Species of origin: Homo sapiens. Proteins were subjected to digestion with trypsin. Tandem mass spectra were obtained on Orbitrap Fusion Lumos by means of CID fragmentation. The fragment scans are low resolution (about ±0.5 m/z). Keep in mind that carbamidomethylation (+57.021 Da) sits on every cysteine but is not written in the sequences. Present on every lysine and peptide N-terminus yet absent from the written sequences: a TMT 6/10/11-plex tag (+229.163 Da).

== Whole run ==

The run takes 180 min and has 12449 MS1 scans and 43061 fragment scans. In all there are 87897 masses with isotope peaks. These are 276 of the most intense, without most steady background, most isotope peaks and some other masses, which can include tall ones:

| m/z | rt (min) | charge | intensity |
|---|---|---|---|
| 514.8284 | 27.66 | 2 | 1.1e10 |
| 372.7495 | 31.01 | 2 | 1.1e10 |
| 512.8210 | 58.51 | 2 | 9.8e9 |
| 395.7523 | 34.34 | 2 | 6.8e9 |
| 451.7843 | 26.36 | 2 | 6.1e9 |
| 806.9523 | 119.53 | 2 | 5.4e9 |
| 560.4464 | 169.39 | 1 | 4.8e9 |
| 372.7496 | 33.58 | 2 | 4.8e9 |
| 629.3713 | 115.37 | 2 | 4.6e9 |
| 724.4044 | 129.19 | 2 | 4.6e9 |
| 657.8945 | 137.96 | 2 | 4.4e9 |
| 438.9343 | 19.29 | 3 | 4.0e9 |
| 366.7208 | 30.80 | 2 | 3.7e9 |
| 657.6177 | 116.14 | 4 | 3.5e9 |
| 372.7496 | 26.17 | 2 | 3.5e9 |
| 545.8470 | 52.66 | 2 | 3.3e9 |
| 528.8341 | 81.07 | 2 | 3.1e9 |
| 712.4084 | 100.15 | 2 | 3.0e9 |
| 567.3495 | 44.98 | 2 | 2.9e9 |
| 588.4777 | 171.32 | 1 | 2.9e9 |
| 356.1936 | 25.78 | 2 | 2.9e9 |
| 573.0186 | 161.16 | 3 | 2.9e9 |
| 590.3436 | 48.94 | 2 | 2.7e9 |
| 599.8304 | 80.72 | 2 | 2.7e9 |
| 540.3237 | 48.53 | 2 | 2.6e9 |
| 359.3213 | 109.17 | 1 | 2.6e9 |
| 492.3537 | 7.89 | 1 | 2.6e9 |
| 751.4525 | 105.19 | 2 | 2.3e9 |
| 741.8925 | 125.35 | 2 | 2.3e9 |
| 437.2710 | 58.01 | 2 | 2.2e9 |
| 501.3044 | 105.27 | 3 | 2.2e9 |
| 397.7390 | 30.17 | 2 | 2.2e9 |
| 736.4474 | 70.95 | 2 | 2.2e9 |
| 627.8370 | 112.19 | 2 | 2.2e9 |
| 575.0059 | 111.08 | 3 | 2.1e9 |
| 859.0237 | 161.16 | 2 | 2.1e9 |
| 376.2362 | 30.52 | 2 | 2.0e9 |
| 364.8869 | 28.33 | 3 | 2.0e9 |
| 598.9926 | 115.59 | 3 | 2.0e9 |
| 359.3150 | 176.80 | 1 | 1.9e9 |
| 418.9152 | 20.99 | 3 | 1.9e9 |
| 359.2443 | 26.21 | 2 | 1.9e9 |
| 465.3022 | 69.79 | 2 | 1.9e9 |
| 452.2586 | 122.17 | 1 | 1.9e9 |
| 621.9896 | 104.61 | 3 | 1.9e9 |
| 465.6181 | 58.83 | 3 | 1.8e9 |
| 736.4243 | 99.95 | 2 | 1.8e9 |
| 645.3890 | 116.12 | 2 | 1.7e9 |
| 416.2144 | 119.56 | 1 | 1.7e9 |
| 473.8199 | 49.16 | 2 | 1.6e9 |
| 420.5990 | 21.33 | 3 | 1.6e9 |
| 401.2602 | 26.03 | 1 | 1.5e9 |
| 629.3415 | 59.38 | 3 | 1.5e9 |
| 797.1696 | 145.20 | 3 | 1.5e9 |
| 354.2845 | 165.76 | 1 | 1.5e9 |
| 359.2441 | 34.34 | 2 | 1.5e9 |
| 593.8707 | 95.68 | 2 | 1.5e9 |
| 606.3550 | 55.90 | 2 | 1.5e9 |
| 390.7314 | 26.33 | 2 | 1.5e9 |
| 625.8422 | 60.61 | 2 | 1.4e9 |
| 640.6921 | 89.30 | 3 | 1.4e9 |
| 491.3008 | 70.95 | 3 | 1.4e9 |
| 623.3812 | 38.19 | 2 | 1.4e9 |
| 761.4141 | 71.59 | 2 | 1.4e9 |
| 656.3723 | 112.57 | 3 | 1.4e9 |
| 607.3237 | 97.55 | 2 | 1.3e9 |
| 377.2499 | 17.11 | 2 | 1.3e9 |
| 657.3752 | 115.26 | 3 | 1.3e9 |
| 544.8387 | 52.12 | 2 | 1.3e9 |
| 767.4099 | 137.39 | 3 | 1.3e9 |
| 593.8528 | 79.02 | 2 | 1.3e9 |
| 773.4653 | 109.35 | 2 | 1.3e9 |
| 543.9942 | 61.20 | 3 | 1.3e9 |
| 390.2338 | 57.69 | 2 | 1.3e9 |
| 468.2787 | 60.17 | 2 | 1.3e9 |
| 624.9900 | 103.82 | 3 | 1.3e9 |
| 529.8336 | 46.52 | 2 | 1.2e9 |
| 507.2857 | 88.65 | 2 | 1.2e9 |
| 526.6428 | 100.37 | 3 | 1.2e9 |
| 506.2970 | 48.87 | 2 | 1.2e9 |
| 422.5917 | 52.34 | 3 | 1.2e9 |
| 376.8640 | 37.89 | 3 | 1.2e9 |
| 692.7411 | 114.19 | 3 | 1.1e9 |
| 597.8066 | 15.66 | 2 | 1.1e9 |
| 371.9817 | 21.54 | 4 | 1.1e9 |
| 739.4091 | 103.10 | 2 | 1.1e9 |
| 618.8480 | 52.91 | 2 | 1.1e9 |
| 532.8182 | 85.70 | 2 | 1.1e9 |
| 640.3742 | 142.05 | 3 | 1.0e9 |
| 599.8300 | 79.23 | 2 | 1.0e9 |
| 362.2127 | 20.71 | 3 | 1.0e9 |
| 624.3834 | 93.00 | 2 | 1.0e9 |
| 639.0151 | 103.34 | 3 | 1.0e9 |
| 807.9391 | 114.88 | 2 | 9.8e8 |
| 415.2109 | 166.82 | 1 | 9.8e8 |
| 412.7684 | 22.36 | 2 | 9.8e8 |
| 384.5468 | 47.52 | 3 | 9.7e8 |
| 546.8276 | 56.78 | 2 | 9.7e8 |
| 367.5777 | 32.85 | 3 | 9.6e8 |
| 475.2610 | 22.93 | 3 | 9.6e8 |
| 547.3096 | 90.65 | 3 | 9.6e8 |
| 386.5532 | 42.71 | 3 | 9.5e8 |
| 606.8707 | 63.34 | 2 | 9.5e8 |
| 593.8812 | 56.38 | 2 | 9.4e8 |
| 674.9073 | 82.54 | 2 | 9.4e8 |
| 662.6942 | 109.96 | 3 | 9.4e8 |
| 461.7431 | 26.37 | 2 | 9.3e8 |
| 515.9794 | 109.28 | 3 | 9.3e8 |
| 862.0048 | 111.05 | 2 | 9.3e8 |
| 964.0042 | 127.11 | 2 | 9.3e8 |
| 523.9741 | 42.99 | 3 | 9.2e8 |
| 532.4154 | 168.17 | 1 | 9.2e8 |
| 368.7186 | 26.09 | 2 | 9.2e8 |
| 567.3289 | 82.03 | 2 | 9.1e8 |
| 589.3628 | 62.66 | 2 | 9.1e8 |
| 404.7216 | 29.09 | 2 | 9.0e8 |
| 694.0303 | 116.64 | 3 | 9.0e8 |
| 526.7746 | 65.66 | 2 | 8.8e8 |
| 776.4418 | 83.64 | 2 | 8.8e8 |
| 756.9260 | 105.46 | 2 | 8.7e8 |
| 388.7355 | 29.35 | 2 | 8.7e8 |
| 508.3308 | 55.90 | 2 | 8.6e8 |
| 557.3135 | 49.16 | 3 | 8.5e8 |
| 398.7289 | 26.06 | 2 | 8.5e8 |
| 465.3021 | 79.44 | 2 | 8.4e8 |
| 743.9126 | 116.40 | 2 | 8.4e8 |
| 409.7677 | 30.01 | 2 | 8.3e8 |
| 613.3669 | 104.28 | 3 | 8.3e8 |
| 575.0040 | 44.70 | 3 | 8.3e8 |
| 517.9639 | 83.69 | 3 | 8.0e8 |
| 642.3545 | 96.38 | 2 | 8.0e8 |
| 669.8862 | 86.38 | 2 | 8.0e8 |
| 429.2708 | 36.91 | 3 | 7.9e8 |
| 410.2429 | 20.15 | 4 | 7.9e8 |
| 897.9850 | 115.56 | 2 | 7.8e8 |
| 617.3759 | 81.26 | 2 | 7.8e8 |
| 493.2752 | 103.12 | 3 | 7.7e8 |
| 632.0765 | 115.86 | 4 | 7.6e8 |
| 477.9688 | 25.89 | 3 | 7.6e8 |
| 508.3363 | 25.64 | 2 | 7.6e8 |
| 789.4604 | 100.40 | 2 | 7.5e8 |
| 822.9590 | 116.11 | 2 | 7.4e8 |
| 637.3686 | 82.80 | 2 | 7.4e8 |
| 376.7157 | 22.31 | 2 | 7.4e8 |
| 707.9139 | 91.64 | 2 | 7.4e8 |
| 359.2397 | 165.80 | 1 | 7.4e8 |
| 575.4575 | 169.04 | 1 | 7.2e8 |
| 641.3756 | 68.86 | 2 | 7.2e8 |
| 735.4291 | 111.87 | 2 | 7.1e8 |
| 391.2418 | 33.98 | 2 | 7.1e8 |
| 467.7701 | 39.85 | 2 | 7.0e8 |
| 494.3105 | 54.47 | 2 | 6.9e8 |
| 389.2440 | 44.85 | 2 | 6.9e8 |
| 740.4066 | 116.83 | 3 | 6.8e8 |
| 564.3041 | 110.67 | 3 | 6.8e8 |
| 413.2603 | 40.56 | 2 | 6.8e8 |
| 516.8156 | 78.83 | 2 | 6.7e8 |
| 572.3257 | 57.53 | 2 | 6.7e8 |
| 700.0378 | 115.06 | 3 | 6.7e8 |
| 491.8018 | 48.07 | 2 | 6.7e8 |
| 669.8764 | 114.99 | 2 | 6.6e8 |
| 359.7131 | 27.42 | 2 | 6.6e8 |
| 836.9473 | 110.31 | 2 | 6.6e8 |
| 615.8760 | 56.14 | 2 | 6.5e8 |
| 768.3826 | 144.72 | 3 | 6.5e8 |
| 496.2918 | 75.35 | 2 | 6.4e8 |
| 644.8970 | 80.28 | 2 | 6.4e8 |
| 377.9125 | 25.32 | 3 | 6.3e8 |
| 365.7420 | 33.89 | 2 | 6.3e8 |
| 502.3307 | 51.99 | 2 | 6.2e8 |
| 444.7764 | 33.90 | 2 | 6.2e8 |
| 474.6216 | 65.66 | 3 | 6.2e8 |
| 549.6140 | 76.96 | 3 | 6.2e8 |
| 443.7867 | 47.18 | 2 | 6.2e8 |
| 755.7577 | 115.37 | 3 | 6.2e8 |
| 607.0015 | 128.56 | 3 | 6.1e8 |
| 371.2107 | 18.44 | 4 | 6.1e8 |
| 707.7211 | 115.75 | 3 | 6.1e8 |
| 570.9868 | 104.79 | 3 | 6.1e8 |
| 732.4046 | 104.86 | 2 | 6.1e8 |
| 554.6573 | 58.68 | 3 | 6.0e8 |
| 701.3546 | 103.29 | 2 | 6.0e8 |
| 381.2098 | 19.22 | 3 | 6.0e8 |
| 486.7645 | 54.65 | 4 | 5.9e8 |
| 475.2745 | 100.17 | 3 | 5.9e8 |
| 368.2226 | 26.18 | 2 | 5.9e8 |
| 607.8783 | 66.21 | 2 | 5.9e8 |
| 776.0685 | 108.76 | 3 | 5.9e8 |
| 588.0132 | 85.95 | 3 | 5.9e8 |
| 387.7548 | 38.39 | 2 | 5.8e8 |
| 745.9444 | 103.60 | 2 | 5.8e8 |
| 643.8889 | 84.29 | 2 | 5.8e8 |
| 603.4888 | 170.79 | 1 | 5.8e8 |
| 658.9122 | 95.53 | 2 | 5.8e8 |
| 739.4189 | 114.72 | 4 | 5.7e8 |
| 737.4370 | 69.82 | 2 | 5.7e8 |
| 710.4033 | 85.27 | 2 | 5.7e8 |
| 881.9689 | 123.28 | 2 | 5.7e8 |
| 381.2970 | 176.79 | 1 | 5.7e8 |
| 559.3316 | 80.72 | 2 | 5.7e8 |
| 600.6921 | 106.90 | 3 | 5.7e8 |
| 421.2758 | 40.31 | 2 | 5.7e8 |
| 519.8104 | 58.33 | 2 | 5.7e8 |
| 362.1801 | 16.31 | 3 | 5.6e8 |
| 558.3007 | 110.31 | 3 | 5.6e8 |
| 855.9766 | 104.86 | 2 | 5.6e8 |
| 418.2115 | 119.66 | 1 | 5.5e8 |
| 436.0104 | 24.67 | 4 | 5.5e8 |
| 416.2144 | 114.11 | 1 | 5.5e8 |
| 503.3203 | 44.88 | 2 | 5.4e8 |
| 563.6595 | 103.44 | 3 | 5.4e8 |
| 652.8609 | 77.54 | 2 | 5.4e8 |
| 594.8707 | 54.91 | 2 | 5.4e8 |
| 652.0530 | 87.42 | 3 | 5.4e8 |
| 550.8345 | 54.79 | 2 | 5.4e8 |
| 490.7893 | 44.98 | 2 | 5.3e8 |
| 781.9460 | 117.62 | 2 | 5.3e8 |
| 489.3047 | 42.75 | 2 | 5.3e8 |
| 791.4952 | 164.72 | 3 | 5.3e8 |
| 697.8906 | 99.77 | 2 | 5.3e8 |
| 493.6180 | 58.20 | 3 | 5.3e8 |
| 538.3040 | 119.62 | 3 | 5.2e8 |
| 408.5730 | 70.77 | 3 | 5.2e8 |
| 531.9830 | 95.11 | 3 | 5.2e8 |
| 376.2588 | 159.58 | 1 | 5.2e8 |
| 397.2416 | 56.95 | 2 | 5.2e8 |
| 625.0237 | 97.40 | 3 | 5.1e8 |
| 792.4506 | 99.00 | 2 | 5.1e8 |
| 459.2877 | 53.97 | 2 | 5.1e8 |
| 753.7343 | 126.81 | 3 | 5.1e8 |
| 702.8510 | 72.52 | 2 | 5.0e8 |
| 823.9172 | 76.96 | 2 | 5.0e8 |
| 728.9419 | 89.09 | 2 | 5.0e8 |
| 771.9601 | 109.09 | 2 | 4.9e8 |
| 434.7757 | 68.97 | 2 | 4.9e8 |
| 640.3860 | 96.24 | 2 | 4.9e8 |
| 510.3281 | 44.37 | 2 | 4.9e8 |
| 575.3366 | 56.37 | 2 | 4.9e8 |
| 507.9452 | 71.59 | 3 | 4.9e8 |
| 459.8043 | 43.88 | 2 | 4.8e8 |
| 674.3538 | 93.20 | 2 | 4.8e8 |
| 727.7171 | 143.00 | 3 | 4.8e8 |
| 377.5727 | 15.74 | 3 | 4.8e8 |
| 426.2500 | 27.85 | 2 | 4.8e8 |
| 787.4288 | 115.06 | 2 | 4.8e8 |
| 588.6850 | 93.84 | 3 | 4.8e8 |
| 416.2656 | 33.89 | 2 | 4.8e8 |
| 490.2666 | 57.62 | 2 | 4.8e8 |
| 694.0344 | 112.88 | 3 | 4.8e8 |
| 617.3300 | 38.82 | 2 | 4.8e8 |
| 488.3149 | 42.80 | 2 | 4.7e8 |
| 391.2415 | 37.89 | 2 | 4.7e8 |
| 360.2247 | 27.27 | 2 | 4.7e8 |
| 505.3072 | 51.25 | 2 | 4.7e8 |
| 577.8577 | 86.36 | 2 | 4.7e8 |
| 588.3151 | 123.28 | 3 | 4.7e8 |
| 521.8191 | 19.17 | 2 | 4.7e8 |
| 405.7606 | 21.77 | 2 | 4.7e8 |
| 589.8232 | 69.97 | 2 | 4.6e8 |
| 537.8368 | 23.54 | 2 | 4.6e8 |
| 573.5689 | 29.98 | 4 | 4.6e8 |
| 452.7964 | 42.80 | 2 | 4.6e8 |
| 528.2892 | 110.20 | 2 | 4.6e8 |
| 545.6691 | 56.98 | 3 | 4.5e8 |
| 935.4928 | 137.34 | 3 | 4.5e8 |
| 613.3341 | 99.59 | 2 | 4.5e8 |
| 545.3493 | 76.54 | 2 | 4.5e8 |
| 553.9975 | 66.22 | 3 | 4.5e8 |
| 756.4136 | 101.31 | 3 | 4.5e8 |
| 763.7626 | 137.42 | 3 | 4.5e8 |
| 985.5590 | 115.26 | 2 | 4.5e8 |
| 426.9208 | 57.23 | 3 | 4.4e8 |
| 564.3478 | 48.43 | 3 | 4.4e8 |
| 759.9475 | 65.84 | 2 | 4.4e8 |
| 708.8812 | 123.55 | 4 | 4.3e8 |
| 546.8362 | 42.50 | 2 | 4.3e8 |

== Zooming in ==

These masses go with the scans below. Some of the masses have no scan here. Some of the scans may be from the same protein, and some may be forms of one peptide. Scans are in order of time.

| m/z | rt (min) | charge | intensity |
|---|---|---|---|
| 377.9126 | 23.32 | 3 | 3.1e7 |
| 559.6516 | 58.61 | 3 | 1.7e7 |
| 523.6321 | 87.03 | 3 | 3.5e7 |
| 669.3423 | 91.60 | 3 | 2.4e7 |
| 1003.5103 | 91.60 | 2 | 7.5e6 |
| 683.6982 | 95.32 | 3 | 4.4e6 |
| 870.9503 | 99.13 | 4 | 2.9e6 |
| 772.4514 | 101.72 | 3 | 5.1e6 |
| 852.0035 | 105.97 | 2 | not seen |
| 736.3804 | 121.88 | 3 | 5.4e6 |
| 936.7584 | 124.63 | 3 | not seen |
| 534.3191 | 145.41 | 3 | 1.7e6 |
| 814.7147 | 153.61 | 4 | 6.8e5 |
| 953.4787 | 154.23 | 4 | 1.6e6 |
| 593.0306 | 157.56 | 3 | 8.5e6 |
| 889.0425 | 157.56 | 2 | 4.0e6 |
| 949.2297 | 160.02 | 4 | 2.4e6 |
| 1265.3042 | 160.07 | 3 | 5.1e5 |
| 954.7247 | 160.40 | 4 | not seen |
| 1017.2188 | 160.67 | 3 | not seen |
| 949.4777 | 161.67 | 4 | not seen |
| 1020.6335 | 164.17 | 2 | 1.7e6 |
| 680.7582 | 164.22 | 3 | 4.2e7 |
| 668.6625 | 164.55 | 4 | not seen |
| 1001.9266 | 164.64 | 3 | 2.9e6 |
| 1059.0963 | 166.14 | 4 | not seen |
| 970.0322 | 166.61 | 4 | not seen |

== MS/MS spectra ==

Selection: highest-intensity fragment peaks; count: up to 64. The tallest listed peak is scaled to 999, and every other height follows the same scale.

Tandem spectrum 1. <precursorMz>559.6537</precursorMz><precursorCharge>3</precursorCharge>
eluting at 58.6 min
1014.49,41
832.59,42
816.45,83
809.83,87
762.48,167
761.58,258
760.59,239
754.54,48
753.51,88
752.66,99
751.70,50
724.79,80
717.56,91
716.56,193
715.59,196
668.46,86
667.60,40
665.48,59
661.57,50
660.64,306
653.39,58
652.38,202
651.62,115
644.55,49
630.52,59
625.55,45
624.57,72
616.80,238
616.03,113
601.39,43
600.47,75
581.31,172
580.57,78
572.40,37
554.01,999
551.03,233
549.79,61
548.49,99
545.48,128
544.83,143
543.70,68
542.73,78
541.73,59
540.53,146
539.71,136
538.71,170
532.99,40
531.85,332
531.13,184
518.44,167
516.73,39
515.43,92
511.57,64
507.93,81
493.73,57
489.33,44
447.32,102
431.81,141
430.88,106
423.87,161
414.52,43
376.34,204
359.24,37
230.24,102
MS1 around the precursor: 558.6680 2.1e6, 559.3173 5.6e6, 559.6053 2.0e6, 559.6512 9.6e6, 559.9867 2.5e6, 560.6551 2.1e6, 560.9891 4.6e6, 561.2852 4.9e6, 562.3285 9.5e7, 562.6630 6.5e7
Matches:
#1 LSTEGNLEDLK (prob. 85%)
#2 something else (prob. 15%)
Peak annotations:
* 376.34 = y1
* 423.87 = y5^2+
* 489.33 = y2
* 554.01 = precursor-H2O^3+
* 624.57 = y9^2+
* 651.62 = b10^2+
* 660.64 = b4
* 661.57 = b4 13C

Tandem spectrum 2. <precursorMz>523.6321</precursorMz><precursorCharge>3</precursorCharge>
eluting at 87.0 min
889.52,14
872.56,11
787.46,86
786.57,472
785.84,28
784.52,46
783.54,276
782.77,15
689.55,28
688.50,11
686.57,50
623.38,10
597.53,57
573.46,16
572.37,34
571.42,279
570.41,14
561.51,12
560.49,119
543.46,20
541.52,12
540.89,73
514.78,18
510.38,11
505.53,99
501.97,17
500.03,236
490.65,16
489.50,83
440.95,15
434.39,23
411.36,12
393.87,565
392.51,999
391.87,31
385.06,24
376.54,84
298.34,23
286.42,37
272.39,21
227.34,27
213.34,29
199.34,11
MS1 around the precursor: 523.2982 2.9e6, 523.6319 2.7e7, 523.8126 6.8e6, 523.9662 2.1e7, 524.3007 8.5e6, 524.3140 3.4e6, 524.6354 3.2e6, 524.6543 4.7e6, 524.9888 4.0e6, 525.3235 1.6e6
Matches:
#1 GFHPDPEALK (prob. 99%)
Peak annotations:
* 286.42 = b3^2+
* 376.54 = y1
* 392.51 = b5^2+
* 393.87 = y5^2+
* 434.39 = b2
* 489.50 = y2
* 490.65 = y2 13C
* 500.03 = y7^2+
* 505.53 = b7^2+
* 540.89 = b8^2+
* 560.49 = y3
* 561.51 = y3 13C
* 571.42 = b3
* 572.37 = b3 13C
* 597.53 = b9^2+
* 689.55 = y4
* 783.54 = b5
* 784.52 = b5 13C
* 786.57 = y5
* 787.46 = y5 13C

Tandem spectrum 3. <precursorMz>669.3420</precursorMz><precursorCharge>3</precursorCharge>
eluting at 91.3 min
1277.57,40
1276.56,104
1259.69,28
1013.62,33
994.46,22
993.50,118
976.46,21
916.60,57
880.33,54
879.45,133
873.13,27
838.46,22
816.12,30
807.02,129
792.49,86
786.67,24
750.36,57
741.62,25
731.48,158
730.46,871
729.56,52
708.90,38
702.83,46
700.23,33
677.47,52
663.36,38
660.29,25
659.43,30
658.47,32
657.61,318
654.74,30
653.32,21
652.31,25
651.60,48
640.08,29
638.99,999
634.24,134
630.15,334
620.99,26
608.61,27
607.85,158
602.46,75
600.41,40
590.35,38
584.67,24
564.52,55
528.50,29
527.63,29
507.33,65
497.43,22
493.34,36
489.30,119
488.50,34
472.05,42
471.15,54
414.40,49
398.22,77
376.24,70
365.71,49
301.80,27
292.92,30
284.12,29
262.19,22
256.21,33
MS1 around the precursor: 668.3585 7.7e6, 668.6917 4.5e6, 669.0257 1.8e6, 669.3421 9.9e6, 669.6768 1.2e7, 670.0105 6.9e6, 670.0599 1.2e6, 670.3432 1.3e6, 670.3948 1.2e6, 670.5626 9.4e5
Matches:
#1 TGTLQPWNSDSTLNSR (prob. 99%)
Peak annotations:
* 262.19 = y2
* 376.24 = y3
* 489.30 = y4 or b3
* 497.43 = y9^2+
* 564.52 = b8^2+
* 602.46 = b4
* 607.85 = b9^2+
* 638.99 = y11^2+
* 677.47 = y6
* 702.83 = y12^2+
* 708.90 = b11^2+
* 730.46 = b5
* 731.48 = b5 13C
* 792.49 = y7
* 807.02 = b13-H2O^2+
* 816.12 = b13^2+
* 838.46 = y15^2+
* 873.13 = b14^2+
* 879.45 = y8
* 880.33 = y8 13C
* 916.60 = b15^2+
* 976.46 = y9-NH3
* 993.50 = y9
* 994.46 = y9 13C
* 1013.62 = b7
* 1276.56 = y11
* 1277.57 = y11 13C

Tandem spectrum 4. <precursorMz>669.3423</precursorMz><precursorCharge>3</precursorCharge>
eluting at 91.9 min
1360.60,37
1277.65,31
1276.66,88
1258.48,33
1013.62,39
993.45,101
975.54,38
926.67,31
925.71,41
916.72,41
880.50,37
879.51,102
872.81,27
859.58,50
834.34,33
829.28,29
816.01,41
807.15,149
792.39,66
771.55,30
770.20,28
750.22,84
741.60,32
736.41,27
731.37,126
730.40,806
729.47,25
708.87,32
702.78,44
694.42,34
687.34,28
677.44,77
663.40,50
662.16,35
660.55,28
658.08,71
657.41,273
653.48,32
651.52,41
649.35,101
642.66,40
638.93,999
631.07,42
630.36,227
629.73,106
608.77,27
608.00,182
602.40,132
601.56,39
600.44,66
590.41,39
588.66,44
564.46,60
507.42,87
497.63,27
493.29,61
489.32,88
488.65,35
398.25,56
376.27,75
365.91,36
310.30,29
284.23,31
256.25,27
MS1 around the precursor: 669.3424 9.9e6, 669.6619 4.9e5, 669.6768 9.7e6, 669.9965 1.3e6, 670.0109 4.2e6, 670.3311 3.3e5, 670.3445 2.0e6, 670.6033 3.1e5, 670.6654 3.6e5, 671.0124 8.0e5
The same precursor as scan 3. The peaks in common include scan 3's y3, y6, y7, y8, y9, y11, y11^2+ and y12^2+.
Matches:
#1 TGTLQPWNSDSTLNSR (prob. 99%)
Peak annotations:
* 376.27 = y3
* 489.32 = y4 or b3
* 507.42 = b7^2+
* 564.46 = b8^2+
* 602.40 = b4
* 608.00 = b9^2+
* 629.73 = y11-H2O^2+
* 638.93 = y11^2+
* 677.44 = y6
* 702.78 = y12^2+
* 708.87 = b11^2+
* 730.40 = b5
* 731.37 = b5 13C
* 792.39 = y7
* 807.15 = b13-H2O^2+
* 816.01 = b13^2+
* 879.51 = y8
* 880.50 = y8 13C
* 975.54 = y9-H2O
* 993.45 = y9
* 1013.62 = b7
* 1276.66 = y11
* 1277.65 = y11 13C

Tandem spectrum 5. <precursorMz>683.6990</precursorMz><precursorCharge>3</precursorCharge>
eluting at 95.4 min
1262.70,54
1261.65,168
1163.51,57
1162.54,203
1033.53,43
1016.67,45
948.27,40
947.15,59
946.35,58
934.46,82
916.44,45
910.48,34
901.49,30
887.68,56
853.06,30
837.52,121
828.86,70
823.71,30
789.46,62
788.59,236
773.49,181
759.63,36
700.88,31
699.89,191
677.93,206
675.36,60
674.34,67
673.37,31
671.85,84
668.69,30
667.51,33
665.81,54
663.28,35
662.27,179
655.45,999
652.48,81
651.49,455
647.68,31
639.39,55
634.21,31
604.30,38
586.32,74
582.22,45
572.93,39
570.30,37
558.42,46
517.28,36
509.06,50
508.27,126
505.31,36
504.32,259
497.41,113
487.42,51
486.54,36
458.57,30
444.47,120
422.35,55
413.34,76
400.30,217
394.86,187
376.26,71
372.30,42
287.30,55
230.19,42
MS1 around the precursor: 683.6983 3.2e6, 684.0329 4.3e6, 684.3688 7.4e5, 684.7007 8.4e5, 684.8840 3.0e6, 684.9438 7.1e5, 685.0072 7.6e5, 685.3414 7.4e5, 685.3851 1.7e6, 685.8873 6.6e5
Matches:
#1 DIQSCTVEVHFQK (prob. 99%)
Peak annotations:
* 376.26 = y1
* 394.86 = y4^2+
* 444.47 = y5^2+
* 504.32 = y2
* 505.31 = y2 13C
* 508.27 = b7-H2O^2+
* 517.28 = b7^2+
* 586.32 = b3
* 651.49 = y3
* 652.48 = y3 13C
* 655.45 = b4-H2O
* 673.37 = b4
* 677.93 = precursor-H2O^3+
* 699.89 = b10^2+
* 773.49 = b11^2+
* 788.59 = y4
* 789.46 = y4 13C
* 837.52 = b12^2+
* 853.06 = y12^2+
* 916.44 = b6-H2O
* 934.46 = b6
* 1016.67 = y6
* 1033.53 = b7
* 1162.54 = b8
* 1163.51 = b8 13C
* 1261.65 = b9
* 1262.70 = b9 13C

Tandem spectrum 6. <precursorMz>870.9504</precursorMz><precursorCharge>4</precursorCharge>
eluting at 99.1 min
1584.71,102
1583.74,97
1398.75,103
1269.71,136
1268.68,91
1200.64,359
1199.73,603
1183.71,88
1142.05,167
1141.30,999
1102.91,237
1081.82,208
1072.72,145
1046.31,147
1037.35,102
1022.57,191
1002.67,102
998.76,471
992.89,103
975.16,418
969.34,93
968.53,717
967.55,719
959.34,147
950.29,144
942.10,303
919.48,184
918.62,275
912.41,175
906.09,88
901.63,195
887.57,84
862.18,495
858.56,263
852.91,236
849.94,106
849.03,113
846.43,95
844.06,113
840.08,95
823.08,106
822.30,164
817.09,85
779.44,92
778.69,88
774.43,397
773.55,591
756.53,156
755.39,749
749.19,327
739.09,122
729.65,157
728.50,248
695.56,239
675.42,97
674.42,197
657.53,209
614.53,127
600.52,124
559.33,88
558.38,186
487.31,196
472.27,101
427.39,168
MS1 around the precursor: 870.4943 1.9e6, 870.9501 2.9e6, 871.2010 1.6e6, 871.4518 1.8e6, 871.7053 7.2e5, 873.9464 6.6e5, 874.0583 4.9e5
Matches:
#1 QSNLTNGDCVASSDGTSKPSSSLAVAAQLR at M+1 (prob. 98%)
Peak annotations:
* 427.39 = b2-H2O
* 487.31 = y4
* 558.38 = y5
* 600.52 = y12^2+
* 657.53 = y6
* 728.50 = y7
* 773.55 = b5
* 846.43 = y23^3+
* 887.57 = b6
* 901.63 = y16^2+
* 950.29 = y17-H2O^2+
* 959.34 = y17^2+
* 1002.67 = y18^2+
* 1046.31 = y19^2+
* 1072.72 = y20-H2O^2+
* 1081.82 = y20^2+
* 1141.30 = b18^2+
* 1199.73 = y12
* 1200.64 = y12 13C
* 1268.68 = y23^2+

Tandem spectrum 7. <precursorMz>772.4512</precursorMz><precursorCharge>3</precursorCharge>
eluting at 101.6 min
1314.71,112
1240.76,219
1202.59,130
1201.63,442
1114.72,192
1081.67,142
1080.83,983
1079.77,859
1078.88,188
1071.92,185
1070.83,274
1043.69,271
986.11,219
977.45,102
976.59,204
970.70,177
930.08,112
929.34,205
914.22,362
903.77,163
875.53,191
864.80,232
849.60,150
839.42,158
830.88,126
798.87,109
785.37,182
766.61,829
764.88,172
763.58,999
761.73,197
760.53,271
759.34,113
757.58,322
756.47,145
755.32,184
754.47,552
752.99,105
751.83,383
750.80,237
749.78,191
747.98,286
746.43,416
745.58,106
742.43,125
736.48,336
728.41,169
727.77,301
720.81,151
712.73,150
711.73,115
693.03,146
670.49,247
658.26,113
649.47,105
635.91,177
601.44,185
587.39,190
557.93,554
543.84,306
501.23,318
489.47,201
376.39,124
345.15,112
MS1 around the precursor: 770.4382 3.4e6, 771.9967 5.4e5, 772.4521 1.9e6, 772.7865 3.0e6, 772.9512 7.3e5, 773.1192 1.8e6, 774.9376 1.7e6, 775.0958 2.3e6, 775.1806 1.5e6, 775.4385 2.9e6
Matches:
#1 DIEGKLPQTEQELK (prob. 99%)
Peak annotations:
* 345.15 = b1
* 376.39 = y1
* 489.47 = y2
* 501.23 = b5^2+
* 557.93 = b6^2+
* 587.39 = b3
* 601.44 = y8^2+ or y3-NH3
* 670.49 = b8^2+
* 720.81 = b9^2+
* 728.41 = y4-H2O
* 746.43 = y4
* 766.61 = precursor-H2O^3+
* 785.37 = b10^2+
* 849.60 = b11^2+
* 875.53 = y5
* 914.22 = b12^2+
* 970.70 = b13^2+
* 976.59 = y6
* 977.45 = y6 13C
* 986.11 = y13^2+
* 1114.72 = b6
* 1201.63 = y8
* 1202.59 = y8 13C
* 1314.71 = y9

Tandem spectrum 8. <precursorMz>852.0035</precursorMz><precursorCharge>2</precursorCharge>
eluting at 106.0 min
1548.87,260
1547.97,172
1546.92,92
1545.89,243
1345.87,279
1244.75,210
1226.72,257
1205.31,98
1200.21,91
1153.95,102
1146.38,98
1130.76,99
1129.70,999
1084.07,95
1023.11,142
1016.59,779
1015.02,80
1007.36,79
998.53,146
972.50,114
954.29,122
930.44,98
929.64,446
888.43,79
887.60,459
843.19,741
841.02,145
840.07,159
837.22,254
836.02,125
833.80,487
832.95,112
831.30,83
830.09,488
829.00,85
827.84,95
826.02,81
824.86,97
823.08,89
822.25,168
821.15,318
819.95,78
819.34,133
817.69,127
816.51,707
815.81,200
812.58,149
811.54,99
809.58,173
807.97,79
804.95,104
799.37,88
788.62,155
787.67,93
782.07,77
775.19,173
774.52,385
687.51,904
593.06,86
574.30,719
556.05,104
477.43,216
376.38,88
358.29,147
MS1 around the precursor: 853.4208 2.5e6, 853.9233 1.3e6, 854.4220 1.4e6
Matches:
#1 QTDLELSPLTK (prob. 99%)
Peak annotations:
* 358.29 = b1
* 376.38 = y1
* 477.43 = y2
* 574.30 = b3
* 687.51 = y4
* 774.52 = y5
* 799.37 = b5-NH3
* 816.51 = b5
* 817.69 = b5 13C
* 843.19 = precursor-H2O^2+
* 887.60 = y6
* 888.43 = y6 13C
* 929.64 = b6
* 998.53 = b7-H2O
* 1016.59 = y7 or b7
* 1129.70 = y8
* 1130.76 = y8 13C
* 1226.72 = b9
* 1244.75 = y9
* 1345.87 = y10

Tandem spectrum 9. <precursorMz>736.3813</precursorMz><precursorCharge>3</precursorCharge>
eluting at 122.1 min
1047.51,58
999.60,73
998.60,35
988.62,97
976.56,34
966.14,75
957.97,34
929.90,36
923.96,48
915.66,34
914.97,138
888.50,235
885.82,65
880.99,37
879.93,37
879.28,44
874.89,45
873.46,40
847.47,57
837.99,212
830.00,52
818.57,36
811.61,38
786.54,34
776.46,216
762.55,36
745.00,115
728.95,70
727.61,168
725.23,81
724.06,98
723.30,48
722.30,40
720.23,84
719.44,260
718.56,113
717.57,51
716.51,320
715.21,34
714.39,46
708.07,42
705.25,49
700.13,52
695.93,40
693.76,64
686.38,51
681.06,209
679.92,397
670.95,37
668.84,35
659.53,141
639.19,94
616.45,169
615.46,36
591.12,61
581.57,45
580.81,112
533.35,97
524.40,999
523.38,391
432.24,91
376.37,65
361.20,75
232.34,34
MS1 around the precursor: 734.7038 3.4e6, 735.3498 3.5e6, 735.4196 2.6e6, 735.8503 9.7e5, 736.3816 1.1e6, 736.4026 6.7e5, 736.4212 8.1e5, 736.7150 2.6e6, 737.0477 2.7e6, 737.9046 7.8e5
Matches:
#1 STQIPQYLAEAGWTAEGR (prob. 99%)
Peak annotations:
* 232.34 = y2
* 361.20 = y3
* 432.24 = y4
* 524.40 = y10^2+
* 533.35 = y5
* 580.81 = y11^2+
* 616.45 = b9^2+
* 659.53 = b4
* 716.51 = b11^2+
* 719.44 = y6
* 745.00 = b12^2+
* 776.46 = y7
* 837.99 = b13^2+
* 847.47 = y8
* 888.50 = b14^2+
* 914.97 = b15-H2O^2+
* 976.56 = y9
* 988.62 = b16^2+
* 1047.51 = y10

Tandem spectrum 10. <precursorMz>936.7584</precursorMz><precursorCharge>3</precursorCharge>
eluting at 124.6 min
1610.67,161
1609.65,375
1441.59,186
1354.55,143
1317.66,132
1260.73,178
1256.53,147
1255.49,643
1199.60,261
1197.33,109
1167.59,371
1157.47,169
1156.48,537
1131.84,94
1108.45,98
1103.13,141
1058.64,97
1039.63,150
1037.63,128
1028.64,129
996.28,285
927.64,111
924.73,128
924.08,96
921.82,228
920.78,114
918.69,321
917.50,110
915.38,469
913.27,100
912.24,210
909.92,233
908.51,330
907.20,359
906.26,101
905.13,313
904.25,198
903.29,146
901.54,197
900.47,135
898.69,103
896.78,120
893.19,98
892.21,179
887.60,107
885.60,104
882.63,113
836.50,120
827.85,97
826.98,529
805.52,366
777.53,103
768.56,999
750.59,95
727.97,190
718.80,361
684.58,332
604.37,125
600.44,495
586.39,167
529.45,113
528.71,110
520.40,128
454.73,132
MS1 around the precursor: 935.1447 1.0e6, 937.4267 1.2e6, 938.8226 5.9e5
Matches:
#1 VAEHLEMCPASVVCCTMEWNR (prob. 99%)
Peak annotations:
* 454.73 = b6^2+
* 520.40 = b7^2+
* 529.45 = b3
* 600.44 = b8^2+
* 604.37 = y4
* 684.58 = b10^2+
* 718.80 = b11-H2O^2+
* 727.97 = b11^2+
* 768.56 = b12-H2O^2+
* 777.53 = b12^2+
* 805.52 = y13^2+
* 826.98 = b13^2+
* 836.50 = y6
* 885.60 = y14^2+
* 907.20 = b14^2+
* 908.51 = b6
* 996.28 = y7
* 1028.64 = b16-H2O^2+
* 1037.63 = b16^2+
* 1039.63 = b7
* 1103.13 = b17^2+
* 1156.48 = y8
* 1157.47 = y8 13C
* 1167.59 = b18^2+
* 1199.60 = b8
* 1255.49 = y9
* 1256.53 = y9 13C
* 1260.73 = b19^2+
* 1317.66 = b20^2+
* 1354.55 = y10
* 1441.59 = y11
* 1609.65 = y13
* 1610.67 = y13 13C

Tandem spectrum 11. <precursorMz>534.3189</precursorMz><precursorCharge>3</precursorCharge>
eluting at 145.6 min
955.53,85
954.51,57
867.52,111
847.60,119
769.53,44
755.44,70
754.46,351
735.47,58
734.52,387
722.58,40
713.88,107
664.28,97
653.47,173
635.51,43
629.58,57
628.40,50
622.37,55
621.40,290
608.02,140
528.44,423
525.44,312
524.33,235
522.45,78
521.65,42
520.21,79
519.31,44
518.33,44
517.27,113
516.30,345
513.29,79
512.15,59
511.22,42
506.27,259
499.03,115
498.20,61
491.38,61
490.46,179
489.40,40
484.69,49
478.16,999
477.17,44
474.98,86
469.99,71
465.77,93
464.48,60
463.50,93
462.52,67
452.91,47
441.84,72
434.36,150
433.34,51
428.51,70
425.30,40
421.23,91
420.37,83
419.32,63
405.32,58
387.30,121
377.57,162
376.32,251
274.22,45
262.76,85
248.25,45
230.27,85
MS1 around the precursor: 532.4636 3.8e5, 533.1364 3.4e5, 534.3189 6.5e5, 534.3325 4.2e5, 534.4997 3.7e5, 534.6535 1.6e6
Matches:
#1 FIMILTEHLVR (prob. 99%)
Peak annotations:
* 262.76 = y4^2+
* 274.22 = y2
* 377.57 = y6^2+
* 387.30 = y3
* 434.36 = y7^2+
* 474.98 = b6^2+
* 490.46 = b2
* 491.38 = b2 13C
* 524.33 = y4
* 528.44 = precursor-H2O^3+
* 608.02 = b8^2+
* 621.40 = b3
* 622.37 = b3 13C
* 653.47 = y5
* 664.28 = b9^2+
* 713.88 = b10^2+
* 734.52 = b4
* 735.47 = b4 13C
* 754.46 = y6
* 755.44 = y6 13C
* 847.60 = b5
* 867.52 = y7

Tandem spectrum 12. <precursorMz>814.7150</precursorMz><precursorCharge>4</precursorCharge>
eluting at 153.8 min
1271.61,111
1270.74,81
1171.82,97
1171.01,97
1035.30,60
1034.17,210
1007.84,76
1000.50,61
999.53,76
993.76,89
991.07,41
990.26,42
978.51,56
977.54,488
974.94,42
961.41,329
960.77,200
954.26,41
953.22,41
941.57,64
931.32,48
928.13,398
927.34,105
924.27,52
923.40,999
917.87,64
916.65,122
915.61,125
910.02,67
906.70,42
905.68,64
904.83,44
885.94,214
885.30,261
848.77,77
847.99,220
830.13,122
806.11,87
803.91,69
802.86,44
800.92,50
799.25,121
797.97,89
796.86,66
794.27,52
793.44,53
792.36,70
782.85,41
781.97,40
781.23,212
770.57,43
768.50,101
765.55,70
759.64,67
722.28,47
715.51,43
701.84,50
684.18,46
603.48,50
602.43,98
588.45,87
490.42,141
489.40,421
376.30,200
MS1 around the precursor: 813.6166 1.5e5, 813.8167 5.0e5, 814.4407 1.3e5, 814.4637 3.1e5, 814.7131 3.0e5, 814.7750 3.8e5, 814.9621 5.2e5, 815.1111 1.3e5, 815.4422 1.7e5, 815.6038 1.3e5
Matches:
#1 NEPVVFPEEPEISEELKDLILK at M+1 (prob. 90%)
Peak annotations:
* 376.30 = y1
* 489.40 = y2
* 490.42 = y2 13C
* 602.43 = y3
* 603.48 = y3 13C
* 715.51 = y4
* 768.50 = b5
* 830.13 = y17^3+
* 915.61 = b6
* 928.13 = y20^3+
* 977.54 = b15^2+
* 1171.01 = y16^2+
* 1270.74 = b9 or b18^2+

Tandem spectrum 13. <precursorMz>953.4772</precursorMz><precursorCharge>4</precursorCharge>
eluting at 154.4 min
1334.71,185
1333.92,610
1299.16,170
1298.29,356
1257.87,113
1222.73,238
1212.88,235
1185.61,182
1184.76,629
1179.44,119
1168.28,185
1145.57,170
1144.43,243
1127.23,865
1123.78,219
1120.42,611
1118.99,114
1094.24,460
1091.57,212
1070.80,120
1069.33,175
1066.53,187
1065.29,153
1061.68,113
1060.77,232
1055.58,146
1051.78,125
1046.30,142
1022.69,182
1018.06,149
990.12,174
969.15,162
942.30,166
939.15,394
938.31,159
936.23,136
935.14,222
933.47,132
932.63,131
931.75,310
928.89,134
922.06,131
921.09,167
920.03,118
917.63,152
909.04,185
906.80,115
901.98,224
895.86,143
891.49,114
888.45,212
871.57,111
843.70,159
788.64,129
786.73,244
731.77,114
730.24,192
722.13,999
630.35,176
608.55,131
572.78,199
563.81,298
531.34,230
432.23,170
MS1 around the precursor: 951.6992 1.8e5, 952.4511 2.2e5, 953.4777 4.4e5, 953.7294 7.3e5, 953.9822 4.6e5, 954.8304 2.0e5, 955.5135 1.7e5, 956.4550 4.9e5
Matches:
#1 ASGATILSTLANLEGEETFEAAM(ox)LGQAEEVVQER at M+1 (prob. 75%)
#2 ASGATILSTLAN(deam)LEGEETFEAAM(ox)LGQAEEVVQER (prob. 5%)
#3 something else (prob. 20%)
The 1 Da shift has two readings: isotope or deamidation.
Peak annotations (best match):
* 432.23 = y3
* 531.34 = y4
* 572.78 = y10^2+ or b10^2+
* 630.35 = y5
* 730.24 = b6
* 888.45 = y7
* 942.30 = y8-NH3
* 1091.57 = y19^2+
* 1120.42 = y20^2+
* 1144.43 = y10 or b10
* 1168.28 = b21^2+
* 1184.76 = y21^2+
* 1298.29 = y23^2+
* 1333.92 = b24^2+ or y24^2+

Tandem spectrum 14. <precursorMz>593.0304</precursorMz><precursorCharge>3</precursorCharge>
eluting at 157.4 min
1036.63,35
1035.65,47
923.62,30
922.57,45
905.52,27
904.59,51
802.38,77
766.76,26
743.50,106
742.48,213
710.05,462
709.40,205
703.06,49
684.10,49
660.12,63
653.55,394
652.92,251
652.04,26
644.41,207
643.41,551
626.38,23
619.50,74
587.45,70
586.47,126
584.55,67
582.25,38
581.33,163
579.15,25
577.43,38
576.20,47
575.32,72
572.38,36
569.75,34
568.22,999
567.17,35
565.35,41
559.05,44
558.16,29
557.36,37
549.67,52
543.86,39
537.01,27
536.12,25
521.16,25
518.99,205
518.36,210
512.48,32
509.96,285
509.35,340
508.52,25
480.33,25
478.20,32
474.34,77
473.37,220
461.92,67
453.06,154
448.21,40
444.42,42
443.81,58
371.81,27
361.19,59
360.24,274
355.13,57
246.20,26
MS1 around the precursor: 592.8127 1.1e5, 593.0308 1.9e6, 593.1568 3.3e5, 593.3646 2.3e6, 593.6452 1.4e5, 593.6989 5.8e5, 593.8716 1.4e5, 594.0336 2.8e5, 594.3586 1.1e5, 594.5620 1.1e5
Matches:
#1 LTIYTTLVGLLNAR (prob. 99%)
Peak annotations:
* 246.20 = y2
* 360.24 = y3
* 361.19 = y3 13C
* 371.81 = y7^2+
* 444.42 = b2
* 473.37 = y4
* 474.34 = y4 13C
* 509.35 = b7-H2O^2+
* 518.36 = b7^2+
* 557.36 = b3
* 568.22 = b8^2+
* 586.47 = y5
* 626.38 = y6-NH3
* 643.41 = y6
* 644.41 = y6 13C
* 652.92 = b10^2+
* 709.40 = b11^2+ or y13-NH3^2+
* 742.48 = y7
* 743.50 = y7 13C
* 904.59 = b6-H2O
* 905.52 = b6-H2O 13C
* 922.57 = b6
* 923.62 = b6 13C
* 1035.65 = b7
* 1036.63 = b7 13C

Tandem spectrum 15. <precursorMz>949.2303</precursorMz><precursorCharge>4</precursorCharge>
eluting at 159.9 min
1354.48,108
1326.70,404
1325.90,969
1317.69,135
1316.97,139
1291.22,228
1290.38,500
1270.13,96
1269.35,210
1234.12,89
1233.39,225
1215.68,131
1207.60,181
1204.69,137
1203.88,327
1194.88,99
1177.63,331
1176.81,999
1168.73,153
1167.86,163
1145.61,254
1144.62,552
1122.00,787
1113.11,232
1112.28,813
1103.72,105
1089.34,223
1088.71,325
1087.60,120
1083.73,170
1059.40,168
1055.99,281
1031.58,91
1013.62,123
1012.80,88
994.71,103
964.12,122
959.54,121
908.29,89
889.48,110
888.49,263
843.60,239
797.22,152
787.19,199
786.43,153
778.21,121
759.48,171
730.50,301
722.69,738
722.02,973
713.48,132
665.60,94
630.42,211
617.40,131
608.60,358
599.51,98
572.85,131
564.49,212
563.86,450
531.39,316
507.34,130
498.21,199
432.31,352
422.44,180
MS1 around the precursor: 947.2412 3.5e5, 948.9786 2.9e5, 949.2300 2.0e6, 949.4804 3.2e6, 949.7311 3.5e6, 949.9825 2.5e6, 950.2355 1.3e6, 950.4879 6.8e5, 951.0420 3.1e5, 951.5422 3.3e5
Matches:
#1 ASGATILSTLANLEGEETFEAAMLGQAEEVVQER (prob. 99%)
Peak annotations:
* 432.31 = y3
* 531.39 = y4
* 572.85 = y10^2+ or b10^2+
* 608.60 = b11^2+
* 617.40 = b5
* 630.42 = y5
* 730.50 = b6
* 759.48 = y6
* 843.60 = b7
* 888.49 = y7
* 889.48 = y7 13C
* 959.54 = y8
* 994.71 = b18^2+
* 1013.62 = b9-H2O
* 1031.58 = b9
* 1083.73 = y19^2+
* 1087.60 = y9
* 1112.28 = y20^2+
* 1144.62 = y10
* 1145.61 = y10 13C
* 1176.81 = y21^2+
* 1194.88 = b22-H2O^2+
* 1203.88 = b22^2+
* 1215.68 = b11
* 1233.39 = y22^2+
* 1269.35 = b23^2+
* 1290.38 = y23^2+
* 1325.90 = b24^2+ or y24^2+
* 1354.48 = b25^2+

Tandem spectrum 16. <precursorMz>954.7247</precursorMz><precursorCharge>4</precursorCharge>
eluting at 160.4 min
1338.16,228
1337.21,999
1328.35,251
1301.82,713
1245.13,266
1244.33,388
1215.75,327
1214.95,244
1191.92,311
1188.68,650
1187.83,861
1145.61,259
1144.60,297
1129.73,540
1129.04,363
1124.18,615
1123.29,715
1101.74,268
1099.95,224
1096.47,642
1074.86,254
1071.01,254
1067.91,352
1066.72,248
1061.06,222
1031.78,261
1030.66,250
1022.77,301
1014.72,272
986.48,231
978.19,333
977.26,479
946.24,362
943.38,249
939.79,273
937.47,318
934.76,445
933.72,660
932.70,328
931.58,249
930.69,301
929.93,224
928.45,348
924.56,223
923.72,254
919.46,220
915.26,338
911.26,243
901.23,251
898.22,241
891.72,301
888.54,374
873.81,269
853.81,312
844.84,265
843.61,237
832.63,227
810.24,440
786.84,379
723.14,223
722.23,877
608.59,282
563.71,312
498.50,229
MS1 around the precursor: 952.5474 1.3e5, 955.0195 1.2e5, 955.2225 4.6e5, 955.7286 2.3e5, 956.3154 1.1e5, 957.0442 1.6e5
Matches:
#1 ASGATILSTLANLEGEETFEAAMLGQAEEVVQER plus a sodium ion in place of a proton (+21.982 Da), site not determined (prob. 40%)
#2 something else (prob. 60%)
Peak annotations:
* 843.61 = b7
* 888.54 = y7
* 930.69 = b8
* 1031.78 = b9
* 1067.91 = b19^2+
* 1123.29 = y20^2+
* 1144.60 = y10 or b10
* 1187.83 = y21^2+
* 1214.95 = b22^2+
* 1215.75 = b11
* 1244.33 = y22^2+

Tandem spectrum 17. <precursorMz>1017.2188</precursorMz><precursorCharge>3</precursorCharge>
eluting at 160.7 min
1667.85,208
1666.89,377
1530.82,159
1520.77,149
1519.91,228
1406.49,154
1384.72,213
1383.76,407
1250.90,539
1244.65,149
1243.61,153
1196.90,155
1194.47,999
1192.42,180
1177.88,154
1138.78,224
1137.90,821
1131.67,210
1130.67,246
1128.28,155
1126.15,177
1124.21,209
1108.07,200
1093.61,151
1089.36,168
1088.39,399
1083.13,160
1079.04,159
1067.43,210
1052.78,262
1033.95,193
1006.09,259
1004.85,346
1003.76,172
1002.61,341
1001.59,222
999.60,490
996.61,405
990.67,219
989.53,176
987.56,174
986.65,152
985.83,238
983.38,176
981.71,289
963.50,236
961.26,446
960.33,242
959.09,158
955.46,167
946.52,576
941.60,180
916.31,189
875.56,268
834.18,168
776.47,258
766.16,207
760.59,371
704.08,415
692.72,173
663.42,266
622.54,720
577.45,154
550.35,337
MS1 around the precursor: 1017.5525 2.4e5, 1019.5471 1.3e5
Matches:
#1 VFTPGQGNNVYIFPGVALAVILCNTR (prob. 90%)
Peak annotations:
* 550.35 = y4
* 577.45 = b3
* 622.54 = b10^2+
* 663.42 = y5
* 692.72 = y13^2+
* 704.08 = b11^2+
* 760.59 = b12^2+
* 766.16 = y14^2+
* 776.47 = y6
* 834.18 = b13^2+
* 875.56 = y7
* 946.52 = y8
* 1001.59 = y18-H2O^2+
* 1052.78 = b18^2+
* 1088.39 = b19^2+
* 1130.67 = y10
* 1131.67 = y10 13C
* 1137.90 = b20^2+
* 1194.47 = b21^2+
* 1243.61 = b10
* 1244.65 = b10 13C
* 1250.90 = b22^2+
* 1383.76 = y13
* 1384.72 = y13 13C
* 1519.91 = b12
* 1520.77 = b12 13C
* 1530.82 = y14
* 1666.89 = b13
* 1667.85 = b13 13C

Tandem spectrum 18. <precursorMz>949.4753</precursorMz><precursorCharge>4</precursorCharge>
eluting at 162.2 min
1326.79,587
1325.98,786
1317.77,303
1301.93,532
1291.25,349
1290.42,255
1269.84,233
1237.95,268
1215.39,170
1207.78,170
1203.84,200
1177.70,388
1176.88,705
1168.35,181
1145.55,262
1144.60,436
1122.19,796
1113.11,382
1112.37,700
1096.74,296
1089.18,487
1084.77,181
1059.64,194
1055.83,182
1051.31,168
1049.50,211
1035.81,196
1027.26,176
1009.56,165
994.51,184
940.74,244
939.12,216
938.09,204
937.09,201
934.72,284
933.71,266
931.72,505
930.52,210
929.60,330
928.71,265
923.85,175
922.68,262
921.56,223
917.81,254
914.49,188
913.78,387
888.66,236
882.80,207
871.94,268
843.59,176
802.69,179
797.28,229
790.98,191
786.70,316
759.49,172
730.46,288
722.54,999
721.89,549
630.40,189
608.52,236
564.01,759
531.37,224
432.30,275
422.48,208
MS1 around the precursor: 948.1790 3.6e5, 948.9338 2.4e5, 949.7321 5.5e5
Matches:
#1 ASGATILSTLANLEGEETFEAAMLGQ(deam)AEEVVQER (prob. 30%)
#2 ASGATILSTLAN(deam)LEGEETFEAAMLGQAEEVVQER (prob. 10%)
#3 something else (prob. 60%)
Localization is not certain.
Peak annotations (best match):
* 432.30 = y3
* 531.37 = y4
* 630.40 = y5
* 730.46 = b6
* 759.49 = y6
* 843.59 = b7
* 888.66 = y7
* 994.51 = b18^2+
* 1112.37 = y20^2+
* 1144.60 = b10
* 1176.88 = y21^2+
* 1203.84 = b22^2+
* 1325.98 = b24^2+ or y24^2+

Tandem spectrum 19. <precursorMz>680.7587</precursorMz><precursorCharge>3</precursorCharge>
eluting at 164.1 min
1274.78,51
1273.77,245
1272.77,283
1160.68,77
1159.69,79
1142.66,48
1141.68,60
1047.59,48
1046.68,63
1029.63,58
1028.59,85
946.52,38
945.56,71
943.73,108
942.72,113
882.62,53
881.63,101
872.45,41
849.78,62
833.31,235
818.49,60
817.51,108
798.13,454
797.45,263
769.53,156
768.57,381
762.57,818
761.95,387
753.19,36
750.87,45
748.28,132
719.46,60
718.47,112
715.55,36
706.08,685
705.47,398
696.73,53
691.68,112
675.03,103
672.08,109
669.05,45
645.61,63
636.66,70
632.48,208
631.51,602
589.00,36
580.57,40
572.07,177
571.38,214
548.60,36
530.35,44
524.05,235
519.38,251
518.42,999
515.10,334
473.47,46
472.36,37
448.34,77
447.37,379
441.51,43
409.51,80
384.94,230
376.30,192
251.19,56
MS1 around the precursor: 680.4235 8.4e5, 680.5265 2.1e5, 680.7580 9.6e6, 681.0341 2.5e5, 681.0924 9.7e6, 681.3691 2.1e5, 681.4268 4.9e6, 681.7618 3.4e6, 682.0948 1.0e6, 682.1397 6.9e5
Matches:
#1 IEVFVQTLLHLAAK (prob. 99%)
Peak annotations:
* 376.30 = y1
* 384.94 = y5^2+
* 409.51 = b5^2+
* 447.37 = y2
* 448.34 = y2 13C
* 472.36 = b2
* 515.10 = b7-H2O^2+
* 518.42 = y3
* 519.38 = y3 13C
* 524.05 = b7^2+ or y12^3+
* 548.60 = y8^2+
* 571.38 = b3
* 580.57 = b8^2+
* 631.51 = y4
* 632.48 = y4 13C
* 675.03 = precursor-H2O^3+
* 705.47 = b10^2+
* 718.47 = b4
* 719.46 = b4 13C
* 753.19 = b11-H2O^2+
* 761.95 = b11^2+
* 768.57 = y5
* 769.53 = y5 13C
* 797.45 = b12^2+
* 817.51 = b5
* 818.49 = b5 13C
* 833.31 = b13^2+
* 849.78 = y13^2+
* 881.63 = y6
* 882.62 = y6 13C
* 945.56 = b6
* 946.52 = b6 13C
* 1028.59 = b7-H2O
* 1046.68 = b7
* 1047.59 = b7 13C
* 1141.68 = b8-H2O
* 1142.66 = b8-H2O 13C
* 1159.69 = b8
* 1272.77 = b9
* 1273.77 = b9 13C

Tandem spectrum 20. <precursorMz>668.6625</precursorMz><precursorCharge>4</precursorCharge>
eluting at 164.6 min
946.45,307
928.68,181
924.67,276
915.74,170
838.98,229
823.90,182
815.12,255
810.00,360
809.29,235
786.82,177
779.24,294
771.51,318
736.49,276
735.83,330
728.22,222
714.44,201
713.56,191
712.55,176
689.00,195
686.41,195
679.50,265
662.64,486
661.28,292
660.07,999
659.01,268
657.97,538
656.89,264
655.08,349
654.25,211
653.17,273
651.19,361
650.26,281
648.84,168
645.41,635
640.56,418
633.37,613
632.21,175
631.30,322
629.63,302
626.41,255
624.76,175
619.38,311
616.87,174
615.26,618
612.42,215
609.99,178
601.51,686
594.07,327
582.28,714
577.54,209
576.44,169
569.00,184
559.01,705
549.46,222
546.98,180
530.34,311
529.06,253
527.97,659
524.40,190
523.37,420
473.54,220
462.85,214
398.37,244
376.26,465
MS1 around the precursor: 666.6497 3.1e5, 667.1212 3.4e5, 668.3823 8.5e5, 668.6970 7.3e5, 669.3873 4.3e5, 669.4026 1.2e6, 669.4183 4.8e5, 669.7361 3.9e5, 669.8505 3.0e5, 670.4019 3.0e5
Matches:
#1 QIQITQLFGVPVVVALNVFK (prob. 90%)
Peak annotations:
* 376.26 = y1
* 523.37 = y2
* 524.40 = y2 13C
* 657.97 = y10^2+
* 679.50 = b10^2+
* 712.55 = b4
* 728.22 = b11^2+
* 735.83 = y12^2+
* 736.49 = y4
* 810.00 = y13^2+

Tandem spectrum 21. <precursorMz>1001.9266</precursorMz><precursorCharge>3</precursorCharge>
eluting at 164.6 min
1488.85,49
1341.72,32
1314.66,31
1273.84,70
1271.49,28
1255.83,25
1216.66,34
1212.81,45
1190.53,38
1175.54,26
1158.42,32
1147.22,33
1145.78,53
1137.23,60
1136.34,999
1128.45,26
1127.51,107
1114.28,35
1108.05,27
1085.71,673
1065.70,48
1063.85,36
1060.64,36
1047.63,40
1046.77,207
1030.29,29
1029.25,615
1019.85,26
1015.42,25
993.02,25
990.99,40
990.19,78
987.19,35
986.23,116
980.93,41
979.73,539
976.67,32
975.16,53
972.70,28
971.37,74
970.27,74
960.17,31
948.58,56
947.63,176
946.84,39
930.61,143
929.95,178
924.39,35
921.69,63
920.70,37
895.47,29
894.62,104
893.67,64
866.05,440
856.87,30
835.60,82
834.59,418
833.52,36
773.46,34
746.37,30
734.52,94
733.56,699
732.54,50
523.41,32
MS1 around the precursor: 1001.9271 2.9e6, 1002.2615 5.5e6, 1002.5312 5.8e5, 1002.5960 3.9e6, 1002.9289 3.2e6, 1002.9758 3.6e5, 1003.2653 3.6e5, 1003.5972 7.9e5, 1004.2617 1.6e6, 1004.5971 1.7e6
Matches:
#1 VLPQLLTAFEFGNAGAVVLTPLFK (prob. 99%)
Peak annotations:
* 523.41 = y2
* 733.56 = y4
* 734.52 = y4 13C
* 773.46 = b12^2+
* 834.59 = y5
* 835.60 = y5 13C
* 866.05 = b14^2+
* 893.67 = b6
* 894.62 = b15^2+
* 929.95 = b16^2+
* 947.63 = y6
* 948.58 = y6 13C
* 970.27 = y16^2+
* 976.67 = b7-H2O
* 979.73 = b17^2+
* 1029.25 = b18^2+
* 1046.77 = y7
* 1047.63 = y7 13C
* 1065.70 = b8
* 1085.71 = b19^2+
* 1127.51 = b20-H2O^2+
* 1136.34 = b20^2+
* 1145.78 = y8
* 1212.81 = b9
* 1255.83 = y10-H2O
* 1273.84 = y10
* 1488.85 = b11

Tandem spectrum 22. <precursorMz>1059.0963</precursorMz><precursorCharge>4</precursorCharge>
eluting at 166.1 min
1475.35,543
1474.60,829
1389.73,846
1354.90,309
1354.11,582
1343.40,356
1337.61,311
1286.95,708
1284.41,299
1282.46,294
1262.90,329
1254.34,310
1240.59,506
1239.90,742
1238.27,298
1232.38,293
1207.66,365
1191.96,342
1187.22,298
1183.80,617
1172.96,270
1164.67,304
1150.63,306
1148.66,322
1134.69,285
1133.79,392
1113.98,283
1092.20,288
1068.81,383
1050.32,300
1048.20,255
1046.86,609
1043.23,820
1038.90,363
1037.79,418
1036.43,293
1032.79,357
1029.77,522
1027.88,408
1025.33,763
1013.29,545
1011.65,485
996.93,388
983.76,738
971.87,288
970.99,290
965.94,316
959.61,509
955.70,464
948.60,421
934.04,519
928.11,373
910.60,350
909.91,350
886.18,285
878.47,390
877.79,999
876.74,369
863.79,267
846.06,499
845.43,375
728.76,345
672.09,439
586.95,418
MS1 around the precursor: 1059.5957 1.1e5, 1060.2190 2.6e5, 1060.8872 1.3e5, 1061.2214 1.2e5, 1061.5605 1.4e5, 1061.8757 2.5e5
Matches:
#1 ILFLGAGEAALGIANLIVMSMVENGLSEQEAQKK at M+1 (prob. 80%)
#2 ILFLGAGEAALGIANLIVMSMVEN(deam)GLSEQEAQKK (prob. 10%)
The 1 Da shift has two readings: isotope or deamidation.
Peak annotations (best match):
* 934.04 = b17^2+
* 983.76 = b18^2+
* 1183.80 = y17^2+
* 1207.66 = b22^2+
* 1240.59 = y18^2+
* 1354.11 = y20^2+
* 1389.73 = y21^2+
* 1474.60 = y23^2+

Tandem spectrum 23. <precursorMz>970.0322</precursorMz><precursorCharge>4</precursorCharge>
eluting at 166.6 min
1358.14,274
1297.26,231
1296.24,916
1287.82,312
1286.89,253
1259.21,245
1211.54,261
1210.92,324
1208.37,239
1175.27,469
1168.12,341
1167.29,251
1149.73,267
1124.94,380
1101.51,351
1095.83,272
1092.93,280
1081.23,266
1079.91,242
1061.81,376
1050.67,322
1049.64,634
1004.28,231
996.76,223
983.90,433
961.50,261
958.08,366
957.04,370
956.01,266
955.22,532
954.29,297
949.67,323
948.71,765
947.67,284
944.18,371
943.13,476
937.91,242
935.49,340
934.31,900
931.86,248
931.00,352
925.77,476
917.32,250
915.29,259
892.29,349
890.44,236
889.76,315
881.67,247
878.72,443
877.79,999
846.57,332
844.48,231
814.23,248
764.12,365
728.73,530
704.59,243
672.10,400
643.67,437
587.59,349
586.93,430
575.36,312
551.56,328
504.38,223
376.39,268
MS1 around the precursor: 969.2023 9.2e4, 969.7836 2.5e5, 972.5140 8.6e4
Matches:
#1 ILFLGAGEAALGIANLIVMSMVENGLSEQEAQK at M+2 (prob. 55%)
#2 ILFLGAGEAALGIAN(deam)LIVMSMVENGLSEQEAQK at M+1 (prob. 20%)
#3 ILFLGAGEAALGIANLIVMSMVEN(deam)GLSEQEAQK at M+1 (prob. 10%)
The 1 Da shift has two readings: isotope or deamidation.
Peak annotations (best match):
* 376.39 = y1
* 504.38 = y2
* 575.36 = y3
* 704.59 = y4
* 844.48 = b6
* 846.57 = y13^2+
* 877.79 = b16^2+
* 934.31 = b17^2+
* 961.50 = y6
* 983.90 = b18^2+
* 1061.81 = y17^2+
* 1092.93 = b20^2+
* 1101.51 = b9
* 1175.27 = y19^2+
* 1210.92 = y20^2+
* 1286.89 = y22-H2O^2+
* 1358.14 = b25^2+

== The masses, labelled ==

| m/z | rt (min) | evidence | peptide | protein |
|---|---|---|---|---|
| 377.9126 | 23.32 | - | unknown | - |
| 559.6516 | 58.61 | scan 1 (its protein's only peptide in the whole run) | LSTEGNLEDLK | ADGRL3 (rests on one peptide) |
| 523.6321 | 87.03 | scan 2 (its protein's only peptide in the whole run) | GFHPDPEALK | LIAT1 (rests on one peptide) |
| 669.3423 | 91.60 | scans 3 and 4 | TGTLQPWNSDSTLNSR | RACGAP1 |
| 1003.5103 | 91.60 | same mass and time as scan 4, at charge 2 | TGTLQPWNSDSTLNSR | RACGAP1 |
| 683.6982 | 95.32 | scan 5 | DIQSCTVEVHFQK | SMC4 |
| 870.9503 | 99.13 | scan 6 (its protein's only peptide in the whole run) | QSNLTNGDCVASSDGTSKPSSSLAVAAQLR at M+1 | FBXO30 (rests on one peptide) |
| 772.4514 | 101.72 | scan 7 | DIEGKLPQTEQELK | SMC4 |
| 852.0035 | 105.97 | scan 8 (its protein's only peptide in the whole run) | QTDLELSPLTK | SKA2 (rests on one peptide) |
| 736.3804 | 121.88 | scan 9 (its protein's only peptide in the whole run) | STQIPQYLAEAGWTAEGR | DHX35 (rests on one peptide) |
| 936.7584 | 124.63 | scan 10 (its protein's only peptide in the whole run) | VAEHLEMCPASVVCCTMEWNR | FBXO30 (rests on one peptide) |
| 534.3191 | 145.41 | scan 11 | FIMILTEHLVR | NCBP1 |
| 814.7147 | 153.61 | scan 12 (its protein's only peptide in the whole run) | NEPVVFPEEPEISEELKDLILK at M+1 | CAMKK1 (rests on one peptide) |
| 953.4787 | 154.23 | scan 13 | ASGATILSTLANLEGEETFEAAM(ox)LGQAEEVVQER at M+1 (uncertain) | TCP1 |
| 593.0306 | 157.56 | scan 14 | LTIYTTLVGLLNAR | NCBP1 |
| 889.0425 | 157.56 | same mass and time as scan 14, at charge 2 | LTIYTTLVGLLNAR | NCBP1 |
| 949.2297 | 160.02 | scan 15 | ASGATILSTLANLEGEETFEAAMLGQAEEVVQER | TCP1 |
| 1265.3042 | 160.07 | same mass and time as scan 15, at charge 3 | ASGATILSTLANLEGEETFEAAMLGQAEEVVQER | TCP1 |
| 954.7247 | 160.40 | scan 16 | ASGATILSTLANLEGEETFEAAMLGQAEEVVQER with a sodium ion in place of a proton (+21.982 Da); the site is not settled (only a guess) | TCP1, if the peptide is right |
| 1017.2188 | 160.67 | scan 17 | VFTPGQGNNVYIFPGVALAVILCNTR | ME2 |
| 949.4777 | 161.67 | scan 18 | ASGATILSTLANLEGEETFEAAMLGQ(deam)AEEVVQER (only a guess) | TCP1, if the peptide is right |
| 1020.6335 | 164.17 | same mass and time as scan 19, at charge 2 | IEVFVQTLLHLAAK | NCBP1 |
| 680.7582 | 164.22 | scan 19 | IEVFVQTLLHLAAK | NCBP1 |
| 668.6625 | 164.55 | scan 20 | QIQITQLFGVPVVVALNVFK | MTHFD1L |
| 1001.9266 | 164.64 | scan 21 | VLPQLLTAFEFGNAGAVVLTPLFK | SCYL1 |
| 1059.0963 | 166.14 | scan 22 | ILFLGAGEAALGIANLIVMSMVENGLSEQEAQKK at M+1 (uncertain) | ME2 |
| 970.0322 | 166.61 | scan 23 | ILFLGAGEAALGIANLIVMSMVENGLSEQEAQK at M+2 (uncertain) | ME2 |

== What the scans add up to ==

- Scans 5 and 7: 2 peptides of Structural maintenance of chromosomes protein 4 (SMC4, Q9NTJ3). These scans cover residues 154-166 and 543-556 of its 1288 residues.
- Scans 6 and 10: 2 peptides of F-box only protein 30 (FBXO30, Q8TB52). These scans cover residues 76-96 and 309-338 of its 745 residues.
- Scans 11, 14 and 19: 3 peptides of Nuclear cap-binding protein subunit 1 (NCBP1, Q09161). These scans cover residues 83-96, 544-557 and 717-727 of its 790 residues.
- Scans 17, 22 and 23: 3 peptides of NAD-dependent malic enzyme, mitochondrial (ME2, P23368). These scans cover residues 307-340 and 459-484 of its 584 residues.